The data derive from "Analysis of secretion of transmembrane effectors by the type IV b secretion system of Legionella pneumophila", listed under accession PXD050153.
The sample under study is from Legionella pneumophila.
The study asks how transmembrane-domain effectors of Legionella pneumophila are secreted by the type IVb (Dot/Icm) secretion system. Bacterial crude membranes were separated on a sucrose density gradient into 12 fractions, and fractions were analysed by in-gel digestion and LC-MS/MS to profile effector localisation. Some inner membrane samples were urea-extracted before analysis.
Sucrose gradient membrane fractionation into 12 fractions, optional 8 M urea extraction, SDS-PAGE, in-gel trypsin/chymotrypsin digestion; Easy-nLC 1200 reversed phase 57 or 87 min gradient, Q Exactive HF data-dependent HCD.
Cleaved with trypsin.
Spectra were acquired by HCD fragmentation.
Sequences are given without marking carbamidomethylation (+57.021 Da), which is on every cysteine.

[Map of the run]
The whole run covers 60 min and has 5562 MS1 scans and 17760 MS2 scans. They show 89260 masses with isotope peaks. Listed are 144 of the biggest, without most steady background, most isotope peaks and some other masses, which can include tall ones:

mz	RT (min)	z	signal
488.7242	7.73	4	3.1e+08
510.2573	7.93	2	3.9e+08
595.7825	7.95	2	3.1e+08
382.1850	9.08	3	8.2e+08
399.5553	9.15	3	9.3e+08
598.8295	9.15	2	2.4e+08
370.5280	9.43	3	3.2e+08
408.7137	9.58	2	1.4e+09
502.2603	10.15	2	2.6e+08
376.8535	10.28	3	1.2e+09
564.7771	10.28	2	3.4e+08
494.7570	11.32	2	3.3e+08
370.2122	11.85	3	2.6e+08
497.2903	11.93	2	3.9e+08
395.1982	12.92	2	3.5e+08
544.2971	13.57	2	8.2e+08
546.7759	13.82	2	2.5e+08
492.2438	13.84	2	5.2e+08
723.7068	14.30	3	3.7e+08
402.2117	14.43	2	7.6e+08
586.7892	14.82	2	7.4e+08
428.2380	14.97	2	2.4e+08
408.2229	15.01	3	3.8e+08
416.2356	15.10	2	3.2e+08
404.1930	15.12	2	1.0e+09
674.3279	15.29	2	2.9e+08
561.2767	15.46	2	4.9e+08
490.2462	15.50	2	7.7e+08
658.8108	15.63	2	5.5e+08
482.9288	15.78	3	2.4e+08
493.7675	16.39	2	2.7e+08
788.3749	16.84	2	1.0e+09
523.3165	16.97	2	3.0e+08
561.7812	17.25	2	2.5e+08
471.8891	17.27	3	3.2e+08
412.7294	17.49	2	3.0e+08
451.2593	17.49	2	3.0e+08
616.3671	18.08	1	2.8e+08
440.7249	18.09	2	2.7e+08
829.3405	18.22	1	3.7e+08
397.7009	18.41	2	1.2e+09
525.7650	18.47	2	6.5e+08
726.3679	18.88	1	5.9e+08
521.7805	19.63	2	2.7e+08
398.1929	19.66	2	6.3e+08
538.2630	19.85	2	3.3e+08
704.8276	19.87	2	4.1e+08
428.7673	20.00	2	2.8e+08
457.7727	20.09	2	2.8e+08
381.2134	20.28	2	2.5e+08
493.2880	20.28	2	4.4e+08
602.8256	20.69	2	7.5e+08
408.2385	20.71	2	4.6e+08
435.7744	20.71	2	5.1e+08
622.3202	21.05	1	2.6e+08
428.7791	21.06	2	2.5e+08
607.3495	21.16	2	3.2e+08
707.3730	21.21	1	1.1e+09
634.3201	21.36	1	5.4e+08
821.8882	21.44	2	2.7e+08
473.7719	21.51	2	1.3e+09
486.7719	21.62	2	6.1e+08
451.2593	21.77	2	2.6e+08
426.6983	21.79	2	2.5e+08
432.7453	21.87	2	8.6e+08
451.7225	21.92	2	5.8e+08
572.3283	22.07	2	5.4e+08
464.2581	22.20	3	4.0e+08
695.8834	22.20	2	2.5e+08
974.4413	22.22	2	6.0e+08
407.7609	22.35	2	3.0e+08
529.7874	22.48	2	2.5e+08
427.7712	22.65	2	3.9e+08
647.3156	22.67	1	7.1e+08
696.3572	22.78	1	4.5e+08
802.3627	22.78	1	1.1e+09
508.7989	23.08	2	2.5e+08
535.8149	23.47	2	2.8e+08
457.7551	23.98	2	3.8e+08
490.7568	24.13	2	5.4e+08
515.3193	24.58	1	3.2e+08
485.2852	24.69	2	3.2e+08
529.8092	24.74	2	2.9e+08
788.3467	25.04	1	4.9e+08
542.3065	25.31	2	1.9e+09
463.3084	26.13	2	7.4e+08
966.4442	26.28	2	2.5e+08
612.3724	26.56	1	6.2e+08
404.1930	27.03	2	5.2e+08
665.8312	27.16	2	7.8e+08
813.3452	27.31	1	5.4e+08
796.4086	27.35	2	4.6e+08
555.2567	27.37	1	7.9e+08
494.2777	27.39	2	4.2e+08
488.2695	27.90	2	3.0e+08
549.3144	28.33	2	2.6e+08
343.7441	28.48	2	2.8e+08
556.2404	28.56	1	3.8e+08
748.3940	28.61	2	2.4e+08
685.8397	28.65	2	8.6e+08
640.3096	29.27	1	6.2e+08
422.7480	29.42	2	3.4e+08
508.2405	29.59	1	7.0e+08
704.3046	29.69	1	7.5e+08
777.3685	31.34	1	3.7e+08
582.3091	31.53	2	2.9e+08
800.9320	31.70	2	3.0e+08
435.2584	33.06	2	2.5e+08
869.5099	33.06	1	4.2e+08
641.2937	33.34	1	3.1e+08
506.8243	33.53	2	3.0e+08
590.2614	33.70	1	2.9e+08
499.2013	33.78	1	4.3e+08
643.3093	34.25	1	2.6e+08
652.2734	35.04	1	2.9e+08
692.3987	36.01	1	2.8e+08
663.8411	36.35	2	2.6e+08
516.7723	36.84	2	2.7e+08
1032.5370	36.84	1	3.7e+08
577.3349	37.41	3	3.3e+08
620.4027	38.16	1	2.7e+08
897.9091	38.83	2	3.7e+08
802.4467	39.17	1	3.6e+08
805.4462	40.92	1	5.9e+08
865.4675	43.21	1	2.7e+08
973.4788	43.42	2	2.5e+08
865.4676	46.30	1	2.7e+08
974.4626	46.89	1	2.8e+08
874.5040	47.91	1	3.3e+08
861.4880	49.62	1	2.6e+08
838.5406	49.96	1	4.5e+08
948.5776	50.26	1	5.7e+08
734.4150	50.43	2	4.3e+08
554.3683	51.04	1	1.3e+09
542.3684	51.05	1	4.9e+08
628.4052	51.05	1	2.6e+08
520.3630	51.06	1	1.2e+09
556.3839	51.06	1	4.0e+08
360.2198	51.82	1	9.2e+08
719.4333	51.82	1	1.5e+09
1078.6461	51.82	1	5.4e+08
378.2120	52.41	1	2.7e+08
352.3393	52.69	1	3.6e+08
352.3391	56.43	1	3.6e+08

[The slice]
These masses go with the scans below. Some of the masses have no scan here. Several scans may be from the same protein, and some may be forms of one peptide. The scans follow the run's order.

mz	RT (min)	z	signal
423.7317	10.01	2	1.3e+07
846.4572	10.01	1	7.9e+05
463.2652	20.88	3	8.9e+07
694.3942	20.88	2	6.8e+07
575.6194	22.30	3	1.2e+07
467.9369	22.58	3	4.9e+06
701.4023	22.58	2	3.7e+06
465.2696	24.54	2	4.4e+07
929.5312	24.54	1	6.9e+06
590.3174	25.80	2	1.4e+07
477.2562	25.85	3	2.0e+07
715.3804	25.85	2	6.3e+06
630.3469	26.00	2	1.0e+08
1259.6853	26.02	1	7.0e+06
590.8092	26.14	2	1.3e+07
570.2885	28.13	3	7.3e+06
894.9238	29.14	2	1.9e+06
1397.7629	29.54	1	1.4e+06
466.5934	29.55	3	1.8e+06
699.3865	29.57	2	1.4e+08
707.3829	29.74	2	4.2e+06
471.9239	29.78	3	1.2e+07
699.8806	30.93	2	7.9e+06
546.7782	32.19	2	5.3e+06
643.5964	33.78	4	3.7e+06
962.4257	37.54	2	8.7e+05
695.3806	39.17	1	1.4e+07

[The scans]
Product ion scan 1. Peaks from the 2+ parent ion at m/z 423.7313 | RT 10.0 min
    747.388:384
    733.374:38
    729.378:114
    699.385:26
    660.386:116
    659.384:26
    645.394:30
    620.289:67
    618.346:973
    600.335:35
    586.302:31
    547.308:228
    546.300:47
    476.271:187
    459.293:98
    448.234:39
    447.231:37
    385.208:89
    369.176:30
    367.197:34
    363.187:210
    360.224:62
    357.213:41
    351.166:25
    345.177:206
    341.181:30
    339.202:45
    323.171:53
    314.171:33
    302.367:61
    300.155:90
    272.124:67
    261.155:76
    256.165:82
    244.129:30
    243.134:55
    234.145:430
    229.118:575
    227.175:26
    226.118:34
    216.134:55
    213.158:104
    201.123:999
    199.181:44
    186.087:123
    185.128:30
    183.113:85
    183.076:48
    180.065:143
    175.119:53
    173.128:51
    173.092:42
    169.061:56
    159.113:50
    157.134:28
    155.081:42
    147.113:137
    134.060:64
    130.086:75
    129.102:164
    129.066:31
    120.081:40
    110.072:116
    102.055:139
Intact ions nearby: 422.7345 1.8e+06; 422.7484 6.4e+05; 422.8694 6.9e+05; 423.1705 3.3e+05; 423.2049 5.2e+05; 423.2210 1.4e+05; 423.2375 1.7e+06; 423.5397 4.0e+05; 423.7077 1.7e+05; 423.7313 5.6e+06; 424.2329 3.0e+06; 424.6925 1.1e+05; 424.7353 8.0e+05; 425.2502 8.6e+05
Hits:
  VEAAIESK | 0.99
Explained peaks:
imm. E: 102.055
y1-H2O: 129.102
y1-NH3: 130.086
y1: 147.113
int. AI-CO: 157.134
int. AI: 185.128
a2: 201.123
y2-H2O: 216.134
b2: 229.118
y2: 234.145
int. IE: 243.134
int. AAI: 256.165
int. EAA: 272.124
b3: 300.155
int. AIE: 314.171
y3-H2O: 345.177
y3: 363.187
int. EAAI: 385.208
y4: 476.271
y5: 547.308
y6-H2O: 600.335
y6: 618.346
y7-H2O: 729.378
y7: 747.388

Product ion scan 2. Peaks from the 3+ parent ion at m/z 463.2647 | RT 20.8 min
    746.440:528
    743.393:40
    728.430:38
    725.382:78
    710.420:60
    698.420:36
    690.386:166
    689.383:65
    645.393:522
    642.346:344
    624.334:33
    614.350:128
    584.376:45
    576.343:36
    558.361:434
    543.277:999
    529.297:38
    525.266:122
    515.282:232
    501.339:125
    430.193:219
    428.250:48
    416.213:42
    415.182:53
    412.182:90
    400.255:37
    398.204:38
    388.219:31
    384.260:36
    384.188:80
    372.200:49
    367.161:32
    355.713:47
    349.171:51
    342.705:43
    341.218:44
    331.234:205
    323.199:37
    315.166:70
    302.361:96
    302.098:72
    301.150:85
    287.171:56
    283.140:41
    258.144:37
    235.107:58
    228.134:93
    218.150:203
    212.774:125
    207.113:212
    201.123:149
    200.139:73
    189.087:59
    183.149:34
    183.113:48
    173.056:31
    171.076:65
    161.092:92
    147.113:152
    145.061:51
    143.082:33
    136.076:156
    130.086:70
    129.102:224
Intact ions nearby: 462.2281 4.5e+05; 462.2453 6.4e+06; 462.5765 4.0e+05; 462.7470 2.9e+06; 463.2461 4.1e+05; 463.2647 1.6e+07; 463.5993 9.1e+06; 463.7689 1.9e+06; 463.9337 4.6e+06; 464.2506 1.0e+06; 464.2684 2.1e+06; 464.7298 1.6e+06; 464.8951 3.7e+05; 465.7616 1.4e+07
Hits:
  KGDEIVTSGGILAK | 0.99
Explained peaks:
y1-H2O: 129.102
y1-NH3: 130.086
int. SG: 145.061
y1: 147.113
int. TS-CO: 161.092
int. TS-H2O: 171.076
int. GD: 173.056
int. TS: 189.087
y2-H2O: 200.139
y2-NH3: 201.123
y2: 218.150
int. GGI: 228.134
b3-H2O: 283.140
b3: 301.150
int. GDE: 302.098
int. SGGI: 315.166
y7^2: 323.199
y3: 331.234
int. GGIL: 341.218
b7^2: 372.200
b4-H2O: 412.182
int. GDEI: 415.182
b4: 430.193
y5: 501.339
a5: 515.282
b5-H2O: 525.266
b5: 543.277
y6: 558.361
a6: 614.350
b6-H2O: 624.334
b6: 642.346
y7: 645.393
b7-H2O: 725.382
y8-H2O: 728.430
b7: 743.393
y8: 746.440

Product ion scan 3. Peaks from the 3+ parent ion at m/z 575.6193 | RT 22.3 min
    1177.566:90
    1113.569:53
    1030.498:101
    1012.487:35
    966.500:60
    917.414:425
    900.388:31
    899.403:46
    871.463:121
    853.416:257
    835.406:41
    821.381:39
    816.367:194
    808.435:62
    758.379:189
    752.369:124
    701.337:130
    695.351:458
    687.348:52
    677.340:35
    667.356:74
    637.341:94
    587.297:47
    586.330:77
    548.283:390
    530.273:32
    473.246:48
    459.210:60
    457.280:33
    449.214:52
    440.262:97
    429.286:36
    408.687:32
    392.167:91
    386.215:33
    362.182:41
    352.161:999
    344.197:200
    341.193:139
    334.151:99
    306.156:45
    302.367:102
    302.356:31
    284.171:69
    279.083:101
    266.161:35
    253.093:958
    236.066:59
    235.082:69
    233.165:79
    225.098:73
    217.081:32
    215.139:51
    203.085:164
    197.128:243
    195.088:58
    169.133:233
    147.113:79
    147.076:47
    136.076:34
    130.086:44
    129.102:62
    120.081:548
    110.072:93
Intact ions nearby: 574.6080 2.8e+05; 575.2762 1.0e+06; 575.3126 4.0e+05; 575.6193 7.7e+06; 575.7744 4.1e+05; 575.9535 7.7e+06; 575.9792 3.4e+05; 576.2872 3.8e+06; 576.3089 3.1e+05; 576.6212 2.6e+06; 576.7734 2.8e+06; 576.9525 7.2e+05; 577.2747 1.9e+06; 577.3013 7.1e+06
Hits:
  DHVPVFITDNM(ox)VGHK | 0.99
Explained peaks:
imm. H: 110.072
imm. F: 120.081
y1-H2O: 129.102
y1-NH3: 130.086
y1: 147.113
int. VP-CO: 169.133
int. GH: 195.088
int. VP: 197.128
int. IT: 215.139
int. TD: 217.081
a2: 225.098
b2-H2O: 235.082
b2: 253.093
y2-H2O: 266.161
y2: 284.171
b3-H2O: 334.151
y3: 341.193
int. PVF: 344.197
b3: 352.161
y7^2: 408.687
y4: 440.262
b4: 449.214
int. PVFI: 457.280
y8^2: 459.210
b5-H2O: 530.273
b5: 548.283
y5: 587.297
y6-CH4SO: 637.341
a6: 667.356
b6-H2O: 677.340
y12^2: 687.348
b6: 695.351
y6: 701.337
y7-CH4SO: 752.369
b7: 808.435
y7: 816.367
y8-CH4SO: 853.416
y8-H2O: 899.403
y8-NH3: 900.388
y8: 917.414
y9-CH4SO: 966.500
y9-H2O: 1012.487
y9: 1030.498
y10-CH4SO: 1113.569
y10: 1177.566

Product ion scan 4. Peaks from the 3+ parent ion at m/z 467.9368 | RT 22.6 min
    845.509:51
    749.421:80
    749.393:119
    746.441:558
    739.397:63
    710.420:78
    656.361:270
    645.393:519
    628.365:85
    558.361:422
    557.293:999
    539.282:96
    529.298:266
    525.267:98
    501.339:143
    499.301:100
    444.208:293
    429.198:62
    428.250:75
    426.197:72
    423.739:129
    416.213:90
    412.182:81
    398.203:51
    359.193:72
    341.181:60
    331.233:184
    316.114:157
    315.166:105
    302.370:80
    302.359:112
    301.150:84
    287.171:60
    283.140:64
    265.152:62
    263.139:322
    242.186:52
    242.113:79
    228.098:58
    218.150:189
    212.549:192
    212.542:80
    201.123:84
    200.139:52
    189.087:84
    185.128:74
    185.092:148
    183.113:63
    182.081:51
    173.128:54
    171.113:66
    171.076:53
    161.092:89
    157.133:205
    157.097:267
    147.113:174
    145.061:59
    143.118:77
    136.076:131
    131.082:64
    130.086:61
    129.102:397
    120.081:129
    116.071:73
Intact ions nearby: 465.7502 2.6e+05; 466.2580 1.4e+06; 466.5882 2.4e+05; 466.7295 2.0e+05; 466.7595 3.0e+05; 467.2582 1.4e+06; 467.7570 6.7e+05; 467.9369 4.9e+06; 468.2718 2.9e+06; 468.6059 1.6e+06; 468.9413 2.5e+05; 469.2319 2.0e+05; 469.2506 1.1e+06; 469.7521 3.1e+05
Against scan 2, the neutral mass is about 14.02 Da heavier. The peaks in common include that scan's b3, y1, y2, y3, y5, y6, y7 and y8. Shifted by that mass: that scan's b4 to 444.208, b5 to 557.293, b6 to 656.361.
Hits:
  KGDE(me)IVTSGGILAK | 0.80
Explained peaks:
y1-H2O: 129.102
y1-NH3: 130.086
int. GI-CO: 143.118
int. SG: 145.061
y1: 147.113
int. LA-CO: 157.133
int. TS-CO: 161.092
int. TS-H2O: 171.076
int. GI: 171.113
int. LA: 185.128
int. TS: 189.087
y2-H2O: 200.139
y2-NH3: 201.123
y2: 218.150
b3-H2O: 283.140
b3: 301.150
int. SGGI: 315.166
int. GDE(me): 316.114
y3: 331.233
a4: 416.213
b4-H2O: 426.197
int. GDE(me)I: 429.198
b4: 444.208
y5: 501.339
a5: 529.298
b5-H2O: 539.282
b5: 557.293
y6: 558.361
y7-NH3: 628.365
y7: 645.393
b6: 656.361
b7-H2O: 739.397
y8: 746.441
y9: 845.509

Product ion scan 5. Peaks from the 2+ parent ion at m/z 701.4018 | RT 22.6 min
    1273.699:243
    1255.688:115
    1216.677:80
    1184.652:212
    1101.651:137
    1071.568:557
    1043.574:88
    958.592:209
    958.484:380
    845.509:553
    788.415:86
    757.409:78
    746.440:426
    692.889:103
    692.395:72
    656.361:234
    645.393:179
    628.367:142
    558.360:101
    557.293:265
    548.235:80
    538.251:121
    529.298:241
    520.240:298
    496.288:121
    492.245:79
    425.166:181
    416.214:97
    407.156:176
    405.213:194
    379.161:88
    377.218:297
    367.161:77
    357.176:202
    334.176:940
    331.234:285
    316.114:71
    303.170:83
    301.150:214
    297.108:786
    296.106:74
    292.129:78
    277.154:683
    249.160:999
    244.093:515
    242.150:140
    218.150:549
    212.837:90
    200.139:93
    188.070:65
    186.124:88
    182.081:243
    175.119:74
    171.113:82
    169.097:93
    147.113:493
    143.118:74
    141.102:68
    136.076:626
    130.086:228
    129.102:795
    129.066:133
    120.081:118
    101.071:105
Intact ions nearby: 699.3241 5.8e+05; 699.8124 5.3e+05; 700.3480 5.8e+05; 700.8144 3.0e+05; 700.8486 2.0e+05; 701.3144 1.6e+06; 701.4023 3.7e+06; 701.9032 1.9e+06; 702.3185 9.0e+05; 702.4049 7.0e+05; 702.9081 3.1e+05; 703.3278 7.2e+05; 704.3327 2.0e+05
Compared with scan 2, this peptide measures about 14.02 Da heavier. Shared peaks include scan 2's b3, y1, y2, y3, y6, y7 and y8. Moved by the same mass: that scan's b5 to 557.293, b6 to 656.361, b7 to 757.409.
Hits:
  KGDE(me)IVTSGGILAK | 0.90
Explained peaks:
y1-H2O: 129.102
y1-NH3: 130.086
y1: 147.113
b2-NH3: 169.097
b2: 186.124
y2-H2O: 200.139
y2: 218.150
b3: 301.150
int. GDE(me): 316.114
y3: 331.234
a5: 529.298
b5: 557.293
y6: 558.360
y7-NH3: 628.367
y7: 645.393
b6: 656.361
precursor-H2O^2: 692.395
precursor-NH3^2: 692.889
y8: 746.440
b7: 757.409
y9: 845.509
b10: 958.484
y10: 958.592
a11: 1043.574
b11: 1071.568
y11: 1101.651
b12: 1184.652
y12: 1216.677
b13: 1255.688
y13: 1273.699

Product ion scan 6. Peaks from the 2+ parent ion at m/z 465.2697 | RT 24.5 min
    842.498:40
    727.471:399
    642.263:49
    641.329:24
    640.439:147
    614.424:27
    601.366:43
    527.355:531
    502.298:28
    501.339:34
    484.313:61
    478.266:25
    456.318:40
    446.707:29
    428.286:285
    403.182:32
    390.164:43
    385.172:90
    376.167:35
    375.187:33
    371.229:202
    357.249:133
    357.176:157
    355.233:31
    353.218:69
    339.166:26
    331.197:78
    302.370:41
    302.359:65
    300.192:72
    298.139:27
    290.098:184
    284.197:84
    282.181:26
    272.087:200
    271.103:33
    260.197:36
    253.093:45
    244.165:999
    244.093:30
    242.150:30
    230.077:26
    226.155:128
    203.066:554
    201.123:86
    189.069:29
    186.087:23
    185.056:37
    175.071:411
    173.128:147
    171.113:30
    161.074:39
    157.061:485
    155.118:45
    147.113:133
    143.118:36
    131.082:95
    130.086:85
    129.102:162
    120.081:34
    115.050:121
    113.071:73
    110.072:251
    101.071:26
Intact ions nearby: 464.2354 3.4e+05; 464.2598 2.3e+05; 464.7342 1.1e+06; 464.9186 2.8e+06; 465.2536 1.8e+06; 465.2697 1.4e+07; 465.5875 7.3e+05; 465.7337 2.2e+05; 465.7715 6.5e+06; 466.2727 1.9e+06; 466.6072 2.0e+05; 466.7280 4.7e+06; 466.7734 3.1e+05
Hits:
  SDSLVALPK | 0.99
Explained peaks:
y1-H2O: 129.102
y1-NH3: 130.086
int. VA-CO: 143.118
y1: 147.113
int. VA: 171.113
int. SL-CO: 173.128
a2: 175.071
b2-H2O: 185.056
int. SL: 201.123
b2: 203.066
y2-H2O: 226.155
y2: 244.165
b3-H2O: 272.087
int. ALP: 282.181
int. LVA: 284.197
b3: 290.098
int. SLV: 300.192
y7-H2O^2: 355.233
y3: 357.249
int. SLVA: 371.229
a4: 375.187
b4-H2O: 385.172
b4: 403.182
y4: 428.286
y5: 527.355
y6: 640.439
y7: 727.471
y8: 842.498

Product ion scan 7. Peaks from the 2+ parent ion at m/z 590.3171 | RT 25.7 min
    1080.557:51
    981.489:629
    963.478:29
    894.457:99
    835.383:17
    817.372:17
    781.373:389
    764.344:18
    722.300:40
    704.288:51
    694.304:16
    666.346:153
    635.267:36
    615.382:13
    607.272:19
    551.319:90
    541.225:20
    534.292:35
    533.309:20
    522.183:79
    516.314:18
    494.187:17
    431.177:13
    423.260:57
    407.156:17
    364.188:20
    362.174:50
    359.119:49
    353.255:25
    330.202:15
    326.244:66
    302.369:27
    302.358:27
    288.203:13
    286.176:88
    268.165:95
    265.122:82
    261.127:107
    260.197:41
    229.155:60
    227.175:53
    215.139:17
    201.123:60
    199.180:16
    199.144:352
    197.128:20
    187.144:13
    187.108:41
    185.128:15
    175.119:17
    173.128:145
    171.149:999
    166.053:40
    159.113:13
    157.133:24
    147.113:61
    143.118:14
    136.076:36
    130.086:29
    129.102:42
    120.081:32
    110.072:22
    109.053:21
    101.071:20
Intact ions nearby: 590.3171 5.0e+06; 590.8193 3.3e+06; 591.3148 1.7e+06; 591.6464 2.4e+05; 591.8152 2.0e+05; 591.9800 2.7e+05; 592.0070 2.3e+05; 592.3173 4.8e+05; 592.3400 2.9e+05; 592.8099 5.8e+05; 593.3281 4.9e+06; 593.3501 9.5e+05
Hits:
  VVSLDDQYIK | 0.99
Explained peaks:
imm. Q: 101.071
y1-H2O: 129.102
y1-NH3: 130.086
imm. Y: 136.076
y1: 147.113
int. VS-CO: 159.113
a2: 171.149
int. SL-CO: 173.128
int. VS: 187.108
b2: 199.144
int. SL: 201.123
y2: 260.197
b3-H2O: 268.165
b3: 286.176
int. DDQ: 359.119
int. DQY: 407.156
y3: 423.260
int. SLDD: 431.177
int. DDQY: 522.183
y4-H2O: 533.309
y4-NH3: 534.292
y4: 551.319
y5: 666.346
y6-NH3: 764.344
y6: 781.373
y7: 894.457
y8-H2O: 963.478
y8: 981.489
y9: 1080.557

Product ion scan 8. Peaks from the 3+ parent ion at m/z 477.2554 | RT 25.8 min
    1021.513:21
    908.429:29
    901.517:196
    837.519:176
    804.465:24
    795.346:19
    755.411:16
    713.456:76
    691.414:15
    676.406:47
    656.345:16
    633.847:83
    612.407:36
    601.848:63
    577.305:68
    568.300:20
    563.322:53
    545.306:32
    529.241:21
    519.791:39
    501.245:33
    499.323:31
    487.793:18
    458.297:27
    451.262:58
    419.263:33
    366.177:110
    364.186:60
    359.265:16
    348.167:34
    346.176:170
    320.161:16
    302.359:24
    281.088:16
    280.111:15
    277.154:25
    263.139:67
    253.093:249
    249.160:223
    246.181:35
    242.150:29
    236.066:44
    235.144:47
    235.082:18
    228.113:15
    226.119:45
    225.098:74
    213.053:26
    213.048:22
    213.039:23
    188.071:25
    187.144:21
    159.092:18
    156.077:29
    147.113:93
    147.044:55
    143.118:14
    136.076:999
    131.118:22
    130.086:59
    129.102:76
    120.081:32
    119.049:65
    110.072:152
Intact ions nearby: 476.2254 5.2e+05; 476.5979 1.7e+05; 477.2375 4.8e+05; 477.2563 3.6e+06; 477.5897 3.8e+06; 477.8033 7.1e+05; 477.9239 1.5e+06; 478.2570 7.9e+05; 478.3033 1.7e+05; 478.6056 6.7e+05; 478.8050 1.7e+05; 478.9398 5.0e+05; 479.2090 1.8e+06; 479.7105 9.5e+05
Hits:
  YLDHPQLGM(ox)LVK | 0.99
Explained peaks:
imm. H: 110.072
y1-H2O: 129.102
y1-NH3: 130.086
imm. Y: 136.076
y1: 147.113
int. DH-CO: 225.098
int. PQ: 226.119
int. QL: 242.150
y2: 246.181
a2: 249.160
int. DH: 253.093
b2: 277.154
y3: 359.265
a3: 364.186
int. LDH: 366.177
y8-CH4SO^2: 419.263
y8^2: 451.262
y9-CH4SO^2: 487.793
y5-CH4SO: 499.323
a4: 501.245
y9^2: 519.791
b4: 529.241
y10-CH4SO^2: 545.306
y5: 563.322
y10-H2O^2: 568.300
y10^2: 577.305
y11-CH4SO^2: 601.848
y6-CH4SO: 612.407
y11^2: 633.847
int. PQLGM(ox)L: 656.345
y6: 676.406
y7: 804.465
y8-CH4SO: 837.519
y8: 901.517

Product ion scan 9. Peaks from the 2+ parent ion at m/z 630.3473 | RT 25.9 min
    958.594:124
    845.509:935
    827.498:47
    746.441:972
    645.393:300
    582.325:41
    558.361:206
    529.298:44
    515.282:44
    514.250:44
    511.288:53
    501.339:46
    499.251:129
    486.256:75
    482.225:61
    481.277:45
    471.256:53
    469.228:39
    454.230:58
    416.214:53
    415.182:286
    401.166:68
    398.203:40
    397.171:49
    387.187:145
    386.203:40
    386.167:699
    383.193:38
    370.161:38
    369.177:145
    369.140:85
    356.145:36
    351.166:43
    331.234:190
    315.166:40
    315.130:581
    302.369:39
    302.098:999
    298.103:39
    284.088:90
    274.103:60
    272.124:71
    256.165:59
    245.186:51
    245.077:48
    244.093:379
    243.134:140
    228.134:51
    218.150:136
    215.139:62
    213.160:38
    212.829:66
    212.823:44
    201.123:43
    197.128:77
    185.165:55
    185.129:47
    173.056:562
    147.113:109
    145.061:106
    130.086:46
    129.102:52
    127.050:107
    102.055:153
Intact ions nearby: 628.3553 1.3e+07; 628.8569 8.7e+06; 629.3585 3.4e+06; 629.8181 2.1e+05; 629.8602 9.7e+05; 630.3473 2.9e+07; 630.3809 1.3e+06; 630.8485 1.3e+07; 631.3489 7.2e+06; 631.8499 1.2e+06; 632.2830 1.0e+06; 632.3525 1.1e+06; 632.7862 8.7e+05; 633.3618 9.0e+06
Compared with scan 2, this peptide measures about 128.09 Da lighter. Shared peaks include scan 2's y1, y2, y3, y5, y6, y7 and y8. Shifted by that mass: that scan's b3 to 173.056 (b2 here), b4 to 302.098 (b3 here), b5 to 415.182 (b4 here), b6 to 514.250 (b5 here).
Hits:
  GDEIVTSGGILAK | 0.99
Explained peaks:
imm. E: 102.055
y1-H2O: 129.102
y1-NH3: 130.086
a2: 145.061
y1: 147.113
b2: 173.056
int. LA: 185.129
int. IV-CO: 185.165
y2-NH3: 201.123
int. IV: 213.160
int. EI-CO: 215.139
y2: 218.150
int. GGI: 228.134
int. EI: 243.134
int. DE: 245.077
a3: 274.103
b3-H2O: 284.088
b3: 302.098
int. SGGI: 315.166
y3: 331.234
a4: 387.187
b4-H2O: 397.171
b4: 415.182
a5: 486.256
y5: 501.339
b5: 514.250
y6: 558.361
y7: 645.393
y8: 746.441
y9-H2O: 827.498
y9: 845.509
y10: 958.594

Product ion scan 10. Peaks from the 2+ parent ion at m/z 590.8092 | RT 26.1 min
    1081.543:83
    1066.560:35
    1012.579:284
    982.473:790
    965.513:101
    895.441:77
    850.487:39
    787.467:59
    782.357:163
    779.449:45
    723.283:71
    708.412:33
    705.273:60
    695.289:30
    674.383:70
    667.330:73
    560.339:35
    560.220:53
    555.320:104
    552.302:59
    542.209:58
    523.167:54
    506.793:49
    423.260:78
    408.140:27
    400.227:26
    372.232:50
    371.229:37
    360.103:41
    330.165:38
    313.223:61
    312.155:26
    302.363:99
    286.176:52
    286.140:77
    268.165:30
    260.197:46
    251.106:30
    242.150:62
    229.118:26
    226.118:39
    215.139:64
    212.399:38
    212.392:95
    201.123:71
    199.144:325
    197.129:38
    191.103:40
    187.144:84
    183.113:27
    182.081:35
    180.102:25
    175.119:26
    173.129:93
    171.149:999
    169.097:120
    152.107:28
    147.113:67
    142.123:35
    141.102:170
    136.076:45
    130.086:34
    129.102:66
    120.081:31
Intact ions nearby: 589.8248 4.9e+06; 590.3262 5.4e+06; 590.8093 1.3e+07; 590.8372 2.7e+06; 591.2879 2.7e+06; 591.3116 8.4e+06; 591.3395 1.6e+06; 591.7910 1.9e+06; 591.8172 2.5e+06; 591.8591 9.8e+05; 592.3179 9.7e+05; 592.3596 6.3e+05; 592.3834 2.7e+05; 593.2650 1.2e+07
Relative to scan 7, the neutral mass is about 0.98 Da heavier. The peaks in common include that scan's b2, b3, y1, y2 and y3. Shifted by that mass: that scan's y4 to 552.302, y5 to 667.330, y6 to 782.357, y7 to 895.441, y8 to 982.473.
Hits:
  VVSLDDQ(deam)YIK | 0.99
Explained peaks:
y1-H2O: 129.102
y1-NH3: 130.086
imm. Y: 136.076
y1: 147.113
a2: 171.149
int. SL-CO: 173.129
int. SL-H2O: 183.113
b2: 199.144
int. SL: 201.123
int. LD: 229.118
y2: 260.197
b3-H2O: 268.165
b3: 286.176
int. DDQ(deam): 360.103
int. DQ(deam)Y: 408.140
y3: 423.260
int. DDQ(deam)Y: 523.167
y4: 552.302
y5: 667.330
y6: 782.357
y7: 895.441
y8: 982.473
y9: 1081.543

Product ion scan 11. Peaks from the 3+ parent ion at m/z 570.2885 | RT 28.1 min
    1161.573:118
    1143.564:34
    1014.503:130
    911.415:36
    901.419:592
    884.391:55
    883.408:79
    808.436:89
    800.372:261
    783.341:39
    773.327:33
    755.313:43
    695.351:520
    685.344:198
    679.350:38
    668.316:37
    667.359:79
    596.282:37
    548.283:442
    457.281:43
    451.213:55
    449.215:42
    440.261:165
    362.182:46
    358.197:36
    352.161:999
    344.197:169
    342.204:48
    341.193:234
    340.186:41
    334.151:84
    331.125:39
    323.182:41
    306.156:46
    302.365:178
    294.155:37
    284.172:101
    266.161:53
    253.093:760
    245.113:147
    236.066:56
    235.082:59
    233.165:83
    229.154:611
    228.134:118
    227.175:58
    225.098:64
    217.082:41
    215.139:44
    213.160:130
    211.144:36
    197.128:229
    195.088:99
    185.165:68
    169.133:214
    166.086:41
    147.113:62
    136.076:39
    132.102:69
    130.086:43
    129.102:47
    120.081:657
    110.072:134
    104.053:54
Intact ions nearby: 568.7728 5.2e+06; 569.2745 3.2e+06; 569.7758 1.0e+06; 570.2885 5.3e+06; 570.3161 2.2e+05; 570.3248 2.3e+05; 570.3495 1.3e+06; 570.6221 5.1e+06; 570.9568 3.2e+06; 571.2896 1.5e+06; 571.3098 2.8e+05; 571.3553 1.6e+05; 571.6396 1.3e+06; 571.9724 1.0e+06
Relative to scan 3, this peptide measures about 15.99 Da lighter. The peaks in common include that scan's b4, b5, b6, b7, y1, y2, y3 and y4. Moved by the same mass, divided by the ion's charge: scan 3's y6 to 685.344, y7 to 800.372, y8 to 901.419, y8^2 to 451.213, y9 to 1014.503.
Hits:
  DHVPVFITDNMVGHK | 0.99
Explained peaks:
imm. M: 104.053
imm. H: 110.072
imm. F: 120.081
y1-H2O: 129.102
y1-NH3: 130.086
y1: 147.113
int. VP-CO: 169.133
int. GH: 195.088
int. VP: 197.128
int. IT: 215.139
int. TD: 217.082
a2: 225.098
b2-H2O: 235.082
b2: 253.093
y2-H2O: 266.161
y2: 284.172
int. VGH: 294.155
y3-H2O: 323.182
int. TDN: 331.125
b3-H2O: 334.151
y3: 341.193
int. PVF: 344.197
b3: 352.161
y4: 440.261
b4: 449.215
y8^2: 451.213
int. PVFI: 457.281
b5: 548.283
a6: 667.359
y6-NH3: 668.316
y12^2: 679.350
y6: 685.344
b6: 695.351
y7-NH3: 783.341
y7: 800.372
b7: 808.436
y8-H2O: 883.408
y8-NH3: 884.391
y8: 901.419
y9: 1014.503
y10-H2O: 1143.564
y10: 1161.573

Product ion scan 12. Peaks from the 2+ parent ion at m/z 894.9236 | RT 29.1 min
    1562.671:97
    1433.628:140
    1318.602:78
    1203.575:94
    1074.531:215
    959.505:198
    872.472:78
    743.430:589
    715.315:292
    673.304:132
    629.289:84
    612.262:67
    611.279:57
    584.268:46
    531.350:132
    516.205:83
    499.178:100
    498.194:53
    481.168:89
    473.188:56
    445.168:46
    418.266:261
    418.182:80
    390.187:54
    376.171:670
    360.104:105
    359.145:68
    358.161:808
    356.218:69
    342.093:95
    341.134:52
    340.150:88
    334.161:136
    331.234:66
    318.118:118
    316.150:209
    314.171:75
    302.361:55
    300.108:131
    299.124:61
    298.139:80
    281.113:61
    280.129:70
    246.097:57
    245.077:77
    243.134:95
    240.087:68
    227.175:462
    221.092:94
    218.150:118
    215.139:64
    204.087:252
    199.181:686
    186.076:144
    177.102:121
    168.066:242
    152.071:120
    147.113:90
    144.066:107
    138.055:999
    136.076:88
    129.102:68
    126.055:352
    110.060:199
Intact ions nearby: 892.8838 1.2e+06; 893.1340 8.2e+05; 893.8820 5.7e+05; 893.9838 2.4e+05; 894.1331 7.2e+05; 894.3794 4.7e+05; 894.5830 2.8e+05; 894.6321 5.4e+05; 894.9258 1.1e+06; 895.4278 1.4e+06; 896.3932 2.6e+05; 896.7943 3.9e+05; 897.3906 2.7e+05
Hits:
  LLEDDEDSEPDISLAK | 0.99
Explained peaks:
y1-H2O: 129.102
y1: 147.113
a2: 199.181
y2: 218.150
b2: 227.175
int. DIS-H2O: 298.139
int. DIS: 316.150
y3: 331.234
int. LED-H2O: 340.150
int. EDD-H2O: 342.093
b3: 356.218
int. LED: 358.161
int. EDD: 360.104
y4: 418.266
int. LEDD: 473.188
y5: 531.350
b6: 715.315
y7: 743.430
y8: 872.472
y9: 959.505
y10: 1074.531
y11: 1203.575
y12: 1318.602
y13: 1433.628
y14: 1562.671

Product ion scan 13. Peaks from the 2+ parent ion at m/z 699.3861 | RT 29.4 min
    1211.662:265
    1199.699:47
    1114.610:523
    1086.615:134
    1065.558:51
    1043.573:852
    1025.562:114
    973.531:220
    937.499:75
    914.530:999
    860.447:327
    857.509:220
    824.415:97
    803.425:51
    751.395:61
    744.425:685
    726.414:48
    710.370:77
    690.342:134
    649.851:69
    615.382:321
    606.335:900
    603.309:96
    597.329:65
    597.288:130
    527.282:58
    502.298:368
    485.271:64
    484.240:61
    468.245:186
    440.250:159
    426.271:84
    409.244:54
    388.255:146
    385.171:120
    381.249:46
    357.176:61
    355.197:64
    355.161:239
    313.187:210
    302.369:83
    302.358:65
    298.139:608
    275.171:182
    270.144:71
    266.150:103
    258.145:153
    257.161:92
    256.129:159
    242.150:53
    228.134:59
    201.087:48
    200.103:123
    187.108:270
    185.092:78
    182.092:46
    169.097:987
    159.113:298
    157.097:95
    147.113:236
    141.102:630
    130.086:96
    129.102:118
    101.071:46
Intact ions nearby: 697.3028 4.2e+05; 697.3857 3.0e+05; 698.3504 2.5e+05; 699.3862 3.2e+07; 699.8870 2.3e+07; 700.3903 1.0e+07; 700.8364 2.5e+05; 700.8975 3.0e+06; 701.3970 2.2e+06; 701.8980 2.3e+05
Hits:
  VSPAEGIEINLQK | 0.99
Explained peaks:
imm. Q: 101.071
y1-H2O: 129.102
y1-NH3: 130.086
y1: 147.113
int. SP-CO: 157.097
a2: 159.113
b2-H2O: 169.097
int. SP: 185.092
b2: 187.108
int. AE: 201.087
int. IN: 228.134
int. LQ: 242.150
int. SPA: 256.129
y2-H2O: 257.161
y2-NH3: 258.145
b3-H2O: 266.150
y2: 275.171
int. PAE: 298.139
int. PAEG: 355.161
b4: 355.197
int. EIN: 357.176
int. SPAE: 385.171
y3: 388.255
int. PAEGI: 468.245
b5: 484.240
y4-NH3: 485.271
y4: 502.298
int. PAEGIE: 597.288
y11-H2O^2: 597.329
y11^2: 606.335
y5: 615.382
y12^2: 649.851
y6-H2O: 726.414
y6: 744.425
y7: 857.509
y8: 914.530
y9-H2O: 1025.562
y9: 1043.573
y10: 1114.610
y11: 1211.662
Probable co-eluting peptide: QAIIIGISGPSASGK, charge 2, m/z 699.90; its peaks: b2 200.103, b3 313.187, b4 426.271, y7 603.309, y8 690.342, y9 803.425, y10 860.447, y11 973.531, y12 1086.615, y13 1199.699

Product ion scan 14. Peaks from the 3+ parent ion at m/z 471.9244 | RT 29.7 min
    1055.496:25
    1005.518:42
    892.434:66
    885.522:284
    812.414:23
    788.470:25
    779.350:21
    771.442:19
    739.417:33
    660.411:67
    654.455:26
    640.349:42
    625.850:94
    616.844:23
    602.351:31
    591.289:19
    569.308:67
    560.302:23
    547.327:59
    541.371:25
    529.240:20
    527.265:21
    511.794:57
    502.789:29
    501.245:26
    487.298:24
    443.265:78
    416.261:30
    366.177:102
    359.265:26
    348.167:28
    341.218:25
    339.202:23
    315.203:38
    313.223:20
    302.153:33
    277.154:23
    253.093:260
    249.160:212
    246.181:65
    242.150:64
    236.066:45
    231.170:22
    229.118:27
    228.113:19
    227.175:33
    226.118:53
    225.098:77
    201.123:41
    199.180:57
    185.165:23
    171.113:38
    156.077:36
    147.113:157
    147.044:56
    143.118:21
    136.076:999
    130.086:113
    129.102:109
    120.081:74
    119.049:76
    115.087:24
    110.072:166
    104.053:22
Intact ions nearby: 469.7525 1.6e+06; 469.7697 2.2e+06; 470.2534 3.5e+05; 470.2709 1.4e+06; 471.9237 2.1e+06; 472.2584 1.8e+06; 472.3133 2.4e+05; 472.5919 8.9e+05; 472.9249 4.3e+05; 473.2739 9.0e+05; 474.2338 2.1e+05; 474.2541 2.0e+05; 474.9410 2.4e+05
Against scan 8, this peptide measures about 15.99 Da lighter. The peaks in common include that scan's b2, b4, y1, y2 and y3. Shifted by that mass, divided by the ion's charge: that scan's y5 to 547.327, y6 to 660.411, y7 to 788.470, y8 to 885.522, y8^2 to 443.265.
Hits:
  YLDHPQLGMLVK | 0.99
Explained peaks:
imm. M: 104.053
imm. H: 110.072
y1-H2O: 129.102
y1-NH3: 130.086
imm. Y: 136.076
int. LG-CO: 143.118
y1: 147.113
int. LG: 171.113
int. LD-CO: 201.123
int. DH-CO: 225.098
int. PQ: 226.118
int. LD: 229.118
int. QL: 242.150
y2: 246.181
a2: 249.160
int. DH: 253.093
b2: 277.154
int. LGM: 302.153
int. PQL: 339.202
y3: 359.265
int. LDH: 366.177
y8^2: 443.265
a4: 501.245
y9^2: 511.794
int. PQLGM: 527.265
b4: 529.240
y5: 547.327
y10-H2O^2: 560.302
y10^2: 569.308
y11-H2O^2: 616.844
y11^2: 625.850
int. PQLGML: 640.349
y6: 660.411
y7-NH3: 771.442
y7: 788.470
y8: 885.522
b9: 1055.496

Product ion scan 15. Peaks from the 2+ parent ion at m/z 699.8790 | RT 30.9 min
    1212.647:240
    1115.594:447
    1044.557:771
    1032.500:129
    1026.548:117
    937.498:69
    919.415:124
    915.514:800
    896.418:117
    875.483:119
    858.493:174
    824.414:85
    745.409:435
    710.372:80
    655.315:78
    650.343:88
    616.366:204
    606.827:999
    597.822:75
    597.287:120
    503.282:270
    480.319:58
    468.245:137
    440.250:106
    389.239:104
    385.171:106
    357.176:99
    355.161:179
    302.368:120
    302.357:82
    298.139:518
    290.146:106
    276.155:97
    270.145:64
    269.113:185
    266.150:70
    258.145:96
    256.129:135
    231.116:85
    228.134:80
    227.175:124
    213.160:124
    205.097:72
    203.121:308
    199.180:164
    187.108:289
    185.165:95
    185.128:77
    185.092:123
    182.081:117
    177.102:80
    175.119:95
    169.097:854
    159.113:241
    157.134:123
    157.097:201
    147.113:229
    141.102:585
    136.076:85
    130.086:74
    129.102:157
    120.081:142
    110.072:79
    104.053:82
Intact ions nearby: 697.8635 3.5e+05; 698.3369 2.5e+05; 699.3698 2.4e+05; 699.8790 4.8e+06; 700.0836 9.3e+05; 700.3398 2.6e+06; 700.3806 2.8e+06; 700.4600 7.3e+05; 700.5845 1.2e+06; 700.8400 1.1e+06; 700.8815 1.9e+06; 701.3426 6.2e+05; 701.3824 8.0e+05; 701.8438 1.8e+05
Relative to scan 13, this peptide measures about 0.99 Da heavier. Shared peaks include scan 13's b2 and y1. Shifted by that mass: that scan's y2 to 276.155, y3 to 389.239, y4 to 503.282, y5 to 616.366, y6 to 745.409.
Hits:
  VSPAEGIEINLQ(deam)K | 0.99
Explained peaks:
y1-H2O: 129.102
y1-NH3: 130.086
y1: 147.113
int. SP-CO: 157.097
a2: 159.113
b2-H2O: 169.097
int. SP: 185.092
b2: 187.108
int. IN: 228.134
int. SPA: 256.129
y2-H2O: 258.145
b3-H2O: 266.150
y2: 276.155
int. PAE: 298.139
int. PAEG: 355.161
int. EIN: 357.176
int. SPAE: 385.171
y3: 389.239
int. PAEGI: 468.245
y4: 503.282
int. PAEGIE: 597.287
y11-H2O^2: 597.822
y11^2: 606.827
y5: 616.366
y12^2: 650.343
y6: 745.409
y7: 858.493
y8: 915.514
y9-H2O: 1026.548
y9: 1044.557
y10: 1115.594
y11: 1212.647

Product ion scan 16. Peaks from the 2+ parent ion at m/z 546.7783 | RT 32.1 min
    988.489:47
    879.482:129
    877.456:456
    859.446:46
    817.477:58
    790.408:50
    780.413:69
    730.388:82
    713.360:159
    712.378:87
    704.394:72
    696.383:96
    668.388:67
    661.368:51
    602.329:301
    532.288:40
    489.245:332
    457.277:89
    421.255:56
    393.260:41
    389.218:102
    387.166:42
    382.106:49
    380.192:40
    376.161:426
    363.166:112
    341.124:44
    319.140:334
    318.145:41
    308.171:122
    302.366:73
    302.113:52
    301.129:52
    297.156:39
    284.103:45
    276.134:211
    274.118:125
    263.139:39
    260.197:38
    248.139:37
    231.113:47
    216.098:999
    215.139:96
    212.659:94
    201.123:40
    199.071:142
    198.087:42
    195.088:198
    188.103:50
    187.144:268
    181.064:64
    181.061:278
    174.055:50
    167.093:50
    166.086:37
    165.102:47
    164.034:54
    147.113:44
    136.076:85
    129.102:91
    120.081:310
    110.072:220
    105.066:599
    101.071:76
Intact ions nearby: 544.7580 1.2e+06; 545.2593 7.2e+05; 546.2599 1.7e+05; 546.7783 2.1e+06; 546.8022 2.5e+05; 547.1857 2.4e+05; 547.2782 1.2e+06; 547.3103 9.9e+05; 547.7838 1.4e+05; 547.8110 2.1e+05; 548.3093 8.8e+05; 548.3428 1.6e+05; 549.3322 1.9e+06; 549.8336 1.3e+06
Hits:
  SQFQILGHY | 0.99
Explained peaks:
imm. Q: 101.071
imm. H: 110.072
imm. F: 120.081
imm. Y: 136.076
int. GH-CO: 167.093
a2: 188.103
int. GH: 195.088
b2-H2O: 198.087
b2-NH3: 199.071
b2: 216.098
int. QF-CO: 248.139
int. QF: 276.134
y2-H2O: 301.129
int. LGH: 308.171
y2: 319.140
b3: 363.166
y3: 376.161
int. FQI: 389.218
int. ILGH: 421.255
y4: 489.245
y5: 602.329
y6-NH3: 713.360
y6: 730.388
y7: 877.456
y8-NH3: 988.489

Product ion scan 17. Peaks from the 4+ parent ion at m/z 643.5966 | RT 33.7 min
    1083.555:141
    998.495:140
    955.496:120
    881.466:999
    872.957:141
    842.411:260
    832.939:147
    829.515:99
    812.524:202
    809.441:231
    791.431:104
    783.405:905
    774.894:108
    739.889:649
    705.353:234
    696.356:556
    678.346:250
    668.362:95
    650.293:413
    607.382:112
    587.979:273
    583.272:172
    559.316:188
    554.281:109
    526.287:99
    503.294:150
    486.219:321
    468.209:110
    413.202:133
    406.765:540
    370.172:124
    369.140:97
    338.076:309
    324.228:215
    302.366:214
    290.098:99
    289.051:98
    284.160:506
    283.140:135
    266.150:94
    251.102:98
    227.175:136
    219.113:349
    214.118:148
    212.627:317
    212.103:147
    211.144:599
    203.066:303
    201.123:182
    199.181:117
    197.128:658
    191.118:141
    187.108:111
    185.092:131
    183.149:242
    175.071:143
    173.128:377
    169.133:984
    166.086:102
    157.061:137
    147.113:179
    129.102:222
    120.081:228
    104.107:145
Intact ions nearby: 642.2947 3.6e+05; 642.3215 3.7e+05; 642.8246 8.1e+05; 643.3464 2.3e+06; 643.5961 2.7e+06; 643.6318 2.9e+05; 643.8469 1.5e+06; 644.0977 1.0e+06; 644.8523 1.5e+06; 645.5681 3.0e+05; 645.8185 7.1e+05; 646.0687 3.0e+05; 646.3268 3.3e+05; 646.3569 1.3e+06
Hits:
  SDSPVPLIPVSPNAIQLHSDNNKK at M+1 | 0.99
Explained peaks:
y1-H2O: 129.102
y1: 147.113
int. PV-CO: 169.133
a2: 175.071
int. PL-CO: 183.149
int. SP: 185.092
int. VS: 187.108
int. PV: 197.128
int. LI-CO: 199.181
b2: 203.066
int. PL: 211.144
int. PN: 212.103
int. LI: 227.175
int. SPV-H2O: 266.150
int. PNA: 283.140
int. SPV: 284.160
b3: 290.098
int. PLI: 324.228
b4-H2O: 369.140
int. SPNA: 370.172
b5-H2O: 468.209
b5: 486.219
y4: 503.294
b6: 583.272
y16^3: 587.979
int. PLIPVS: 607.382
a7: 668.362
b7-H2O: 678.346
b7: 696.356
y6: 705.353
y13^2: 739.889
y14-NH3^2: 774.894
y14^2: 783.405
b8-H2O: 791.431
b8: 809.441
y15^2: 832.939
y7: 842.411
y16-NH3^2: 872.957
y16^2: 881.466
y8: 955.496
y9: 1083.555

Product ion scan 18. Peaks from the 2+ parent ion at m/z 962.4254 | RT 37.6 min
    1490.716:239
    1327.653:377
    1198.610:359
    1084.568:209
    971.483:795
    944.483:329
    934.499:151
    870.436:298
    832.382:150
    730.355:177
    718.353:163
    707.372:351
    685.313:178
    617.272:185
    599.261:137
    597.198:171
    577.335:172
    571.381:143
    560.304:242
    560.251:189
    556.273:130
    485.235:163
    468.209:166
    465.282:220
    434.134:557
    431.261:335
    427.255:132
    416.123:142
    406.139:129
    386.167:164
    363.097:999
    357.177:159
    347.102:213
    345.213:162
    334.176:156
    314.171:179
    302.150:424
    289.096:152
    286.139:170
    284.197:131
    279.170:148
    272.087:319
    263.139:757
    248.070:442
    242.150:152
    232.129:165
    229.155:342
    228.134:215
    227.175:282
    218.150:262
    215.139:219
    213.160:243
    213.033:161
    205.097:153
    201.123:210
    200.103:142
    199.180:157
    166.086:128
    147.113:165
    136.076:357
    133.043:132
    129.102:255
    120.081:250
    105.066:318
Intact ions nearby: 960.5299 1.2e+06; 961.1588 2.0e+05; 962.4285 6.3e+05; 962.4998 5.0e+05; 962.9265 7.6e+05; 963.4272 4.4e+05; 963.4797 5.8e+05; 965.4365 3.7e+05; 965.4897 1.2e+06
Hits:
  SCDAYENITYFENVAK | 0.90
  SCDAYENLTYFENVAK | 0.10
Explained peaks (first sequence):
imm. F: 120.081
y1-H2O: 129.102
imm. C(cam): 133.043
imm. Y: 136.076
y1: 147.113
y2-NH3: 201.123
int. IT: 215.139
y2: 218.150
int. NI: 228.134
b2: 248.070
int. CDA: 347.102
int. ENI: 357.177
b3: 363.097
a4: 406.139
b4-H2O: 416.123
y4: 431.261
b4: 434.134
y5: 560.304
b5: 597.198
y6: 707.372
y7: 870.436
y8: 971.483
y9: 1084.568
y10: 1198.610
y11: 1327.653
y12: 1490.716

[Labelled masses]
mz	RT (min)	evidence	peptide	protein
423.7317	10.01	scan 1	VEAAIESK	rpsS
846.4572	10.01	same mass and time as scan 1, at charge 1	VEAAIESK	rpsS
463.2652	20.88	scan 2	KGDEIVTSGGILAK	yajC
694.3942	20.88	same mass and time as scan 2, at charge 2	KGDEIVTSGGILAK	yajC
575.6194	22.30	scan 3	DHVPVFITDNM(ox)VGHK	rpsS
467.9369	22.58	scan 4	KGDE(me)IVTSGGILAK (uncertain)	yajC, if the peptide is right
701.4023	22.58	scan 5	KGDE(me)IVTSGGILAK	yajC
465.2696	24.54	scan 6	SDSLVALPK	CsiV family protein (A0A133X5N1)
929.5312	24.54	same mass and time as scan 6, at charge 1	SDSLVALPK	CsiV family protein (A0A133X5N1)
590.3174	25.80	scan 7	VVSLDDQYIK	yajC
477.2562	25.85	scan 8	YLDHPQLGM(ox)LVK	CsiV family protein (A0A133X5N1)
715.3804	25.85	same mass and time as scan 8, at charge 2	YLDHPQLGM(ox)LVK	CsiV family protein (A0A133X5N1)
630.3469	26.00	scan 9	GDEIVTSGGILAK	yajC
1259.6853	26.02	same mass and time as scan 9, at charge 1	GDEIVTSGGILAK	yajC
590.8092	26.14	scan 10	VVSLDDQ(deam)YIK	yajC
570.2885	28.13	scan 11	DHVPVFITDNMVGHK	rpsS
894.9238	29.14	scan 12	LLEDDEDSEPDISLAK	DUF1840 domain-containing protein (A0A378KRR7)
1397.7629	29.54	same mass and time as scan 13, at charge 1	VSPAEGIEINLQK	yajC
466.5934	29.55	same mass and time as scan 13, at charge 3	VSPAEGIEINLQK	yajC
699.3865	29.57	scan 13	VSPAEGIEINLQK	yajC
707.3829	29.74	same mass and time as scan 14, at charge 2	YLDHPQLGMLVK	CsiV family protein (A0A133X5N1)
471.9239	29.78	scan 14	YLDHPQLGMLVK	CsiV family protein (A0A133X5N1)
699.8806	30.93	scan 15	VSPAEGIEINLQ(deam)K	yajC
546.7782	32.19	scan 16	SQFQILGHY	CsiV family protein (A0A133X5N1)
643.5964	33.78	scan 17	SDSPVPLIPVSPNAIQLHSDNNKK at M+1	CsiV family protein (A0A133X5N1)
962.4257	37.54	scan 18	SCDAYENITYFENVAK	DUF1840 domain-containing protein (A0A378KRR7)
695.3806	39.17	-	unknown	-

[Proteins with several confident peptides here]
- Scans 1, 3 and 11: 2 peptides of Small ribosomal subunit protein uS19 (rpsS, Q5X855). These scans cover residues 19-26 and 56-70 of its 92 residues.
- Scans 2, 5, 7, 9, 10, 13 and 15: 4 peptides of Sec translocon accessory complex subunit YajC (yajC, A0A129BXR8). These scans cover residues 60-96 of its 111 residues. Scan 4 may belong here too.
- Scans 6, 8, 14, 16 and 17: 4 peptides of CsiV family protein (JBJ86_07870, A0A133X5N1). These scans cover residues 42-65, 90-98, 106-114 and 167-178 of its 184 residues.
- Scans 12 and 18: 2 peptides of DUF1840 domain-containing protein (JBJ86_00650, A0A378KRR7). These scans cover residues 6-21 and 62-77 of its 105 residues.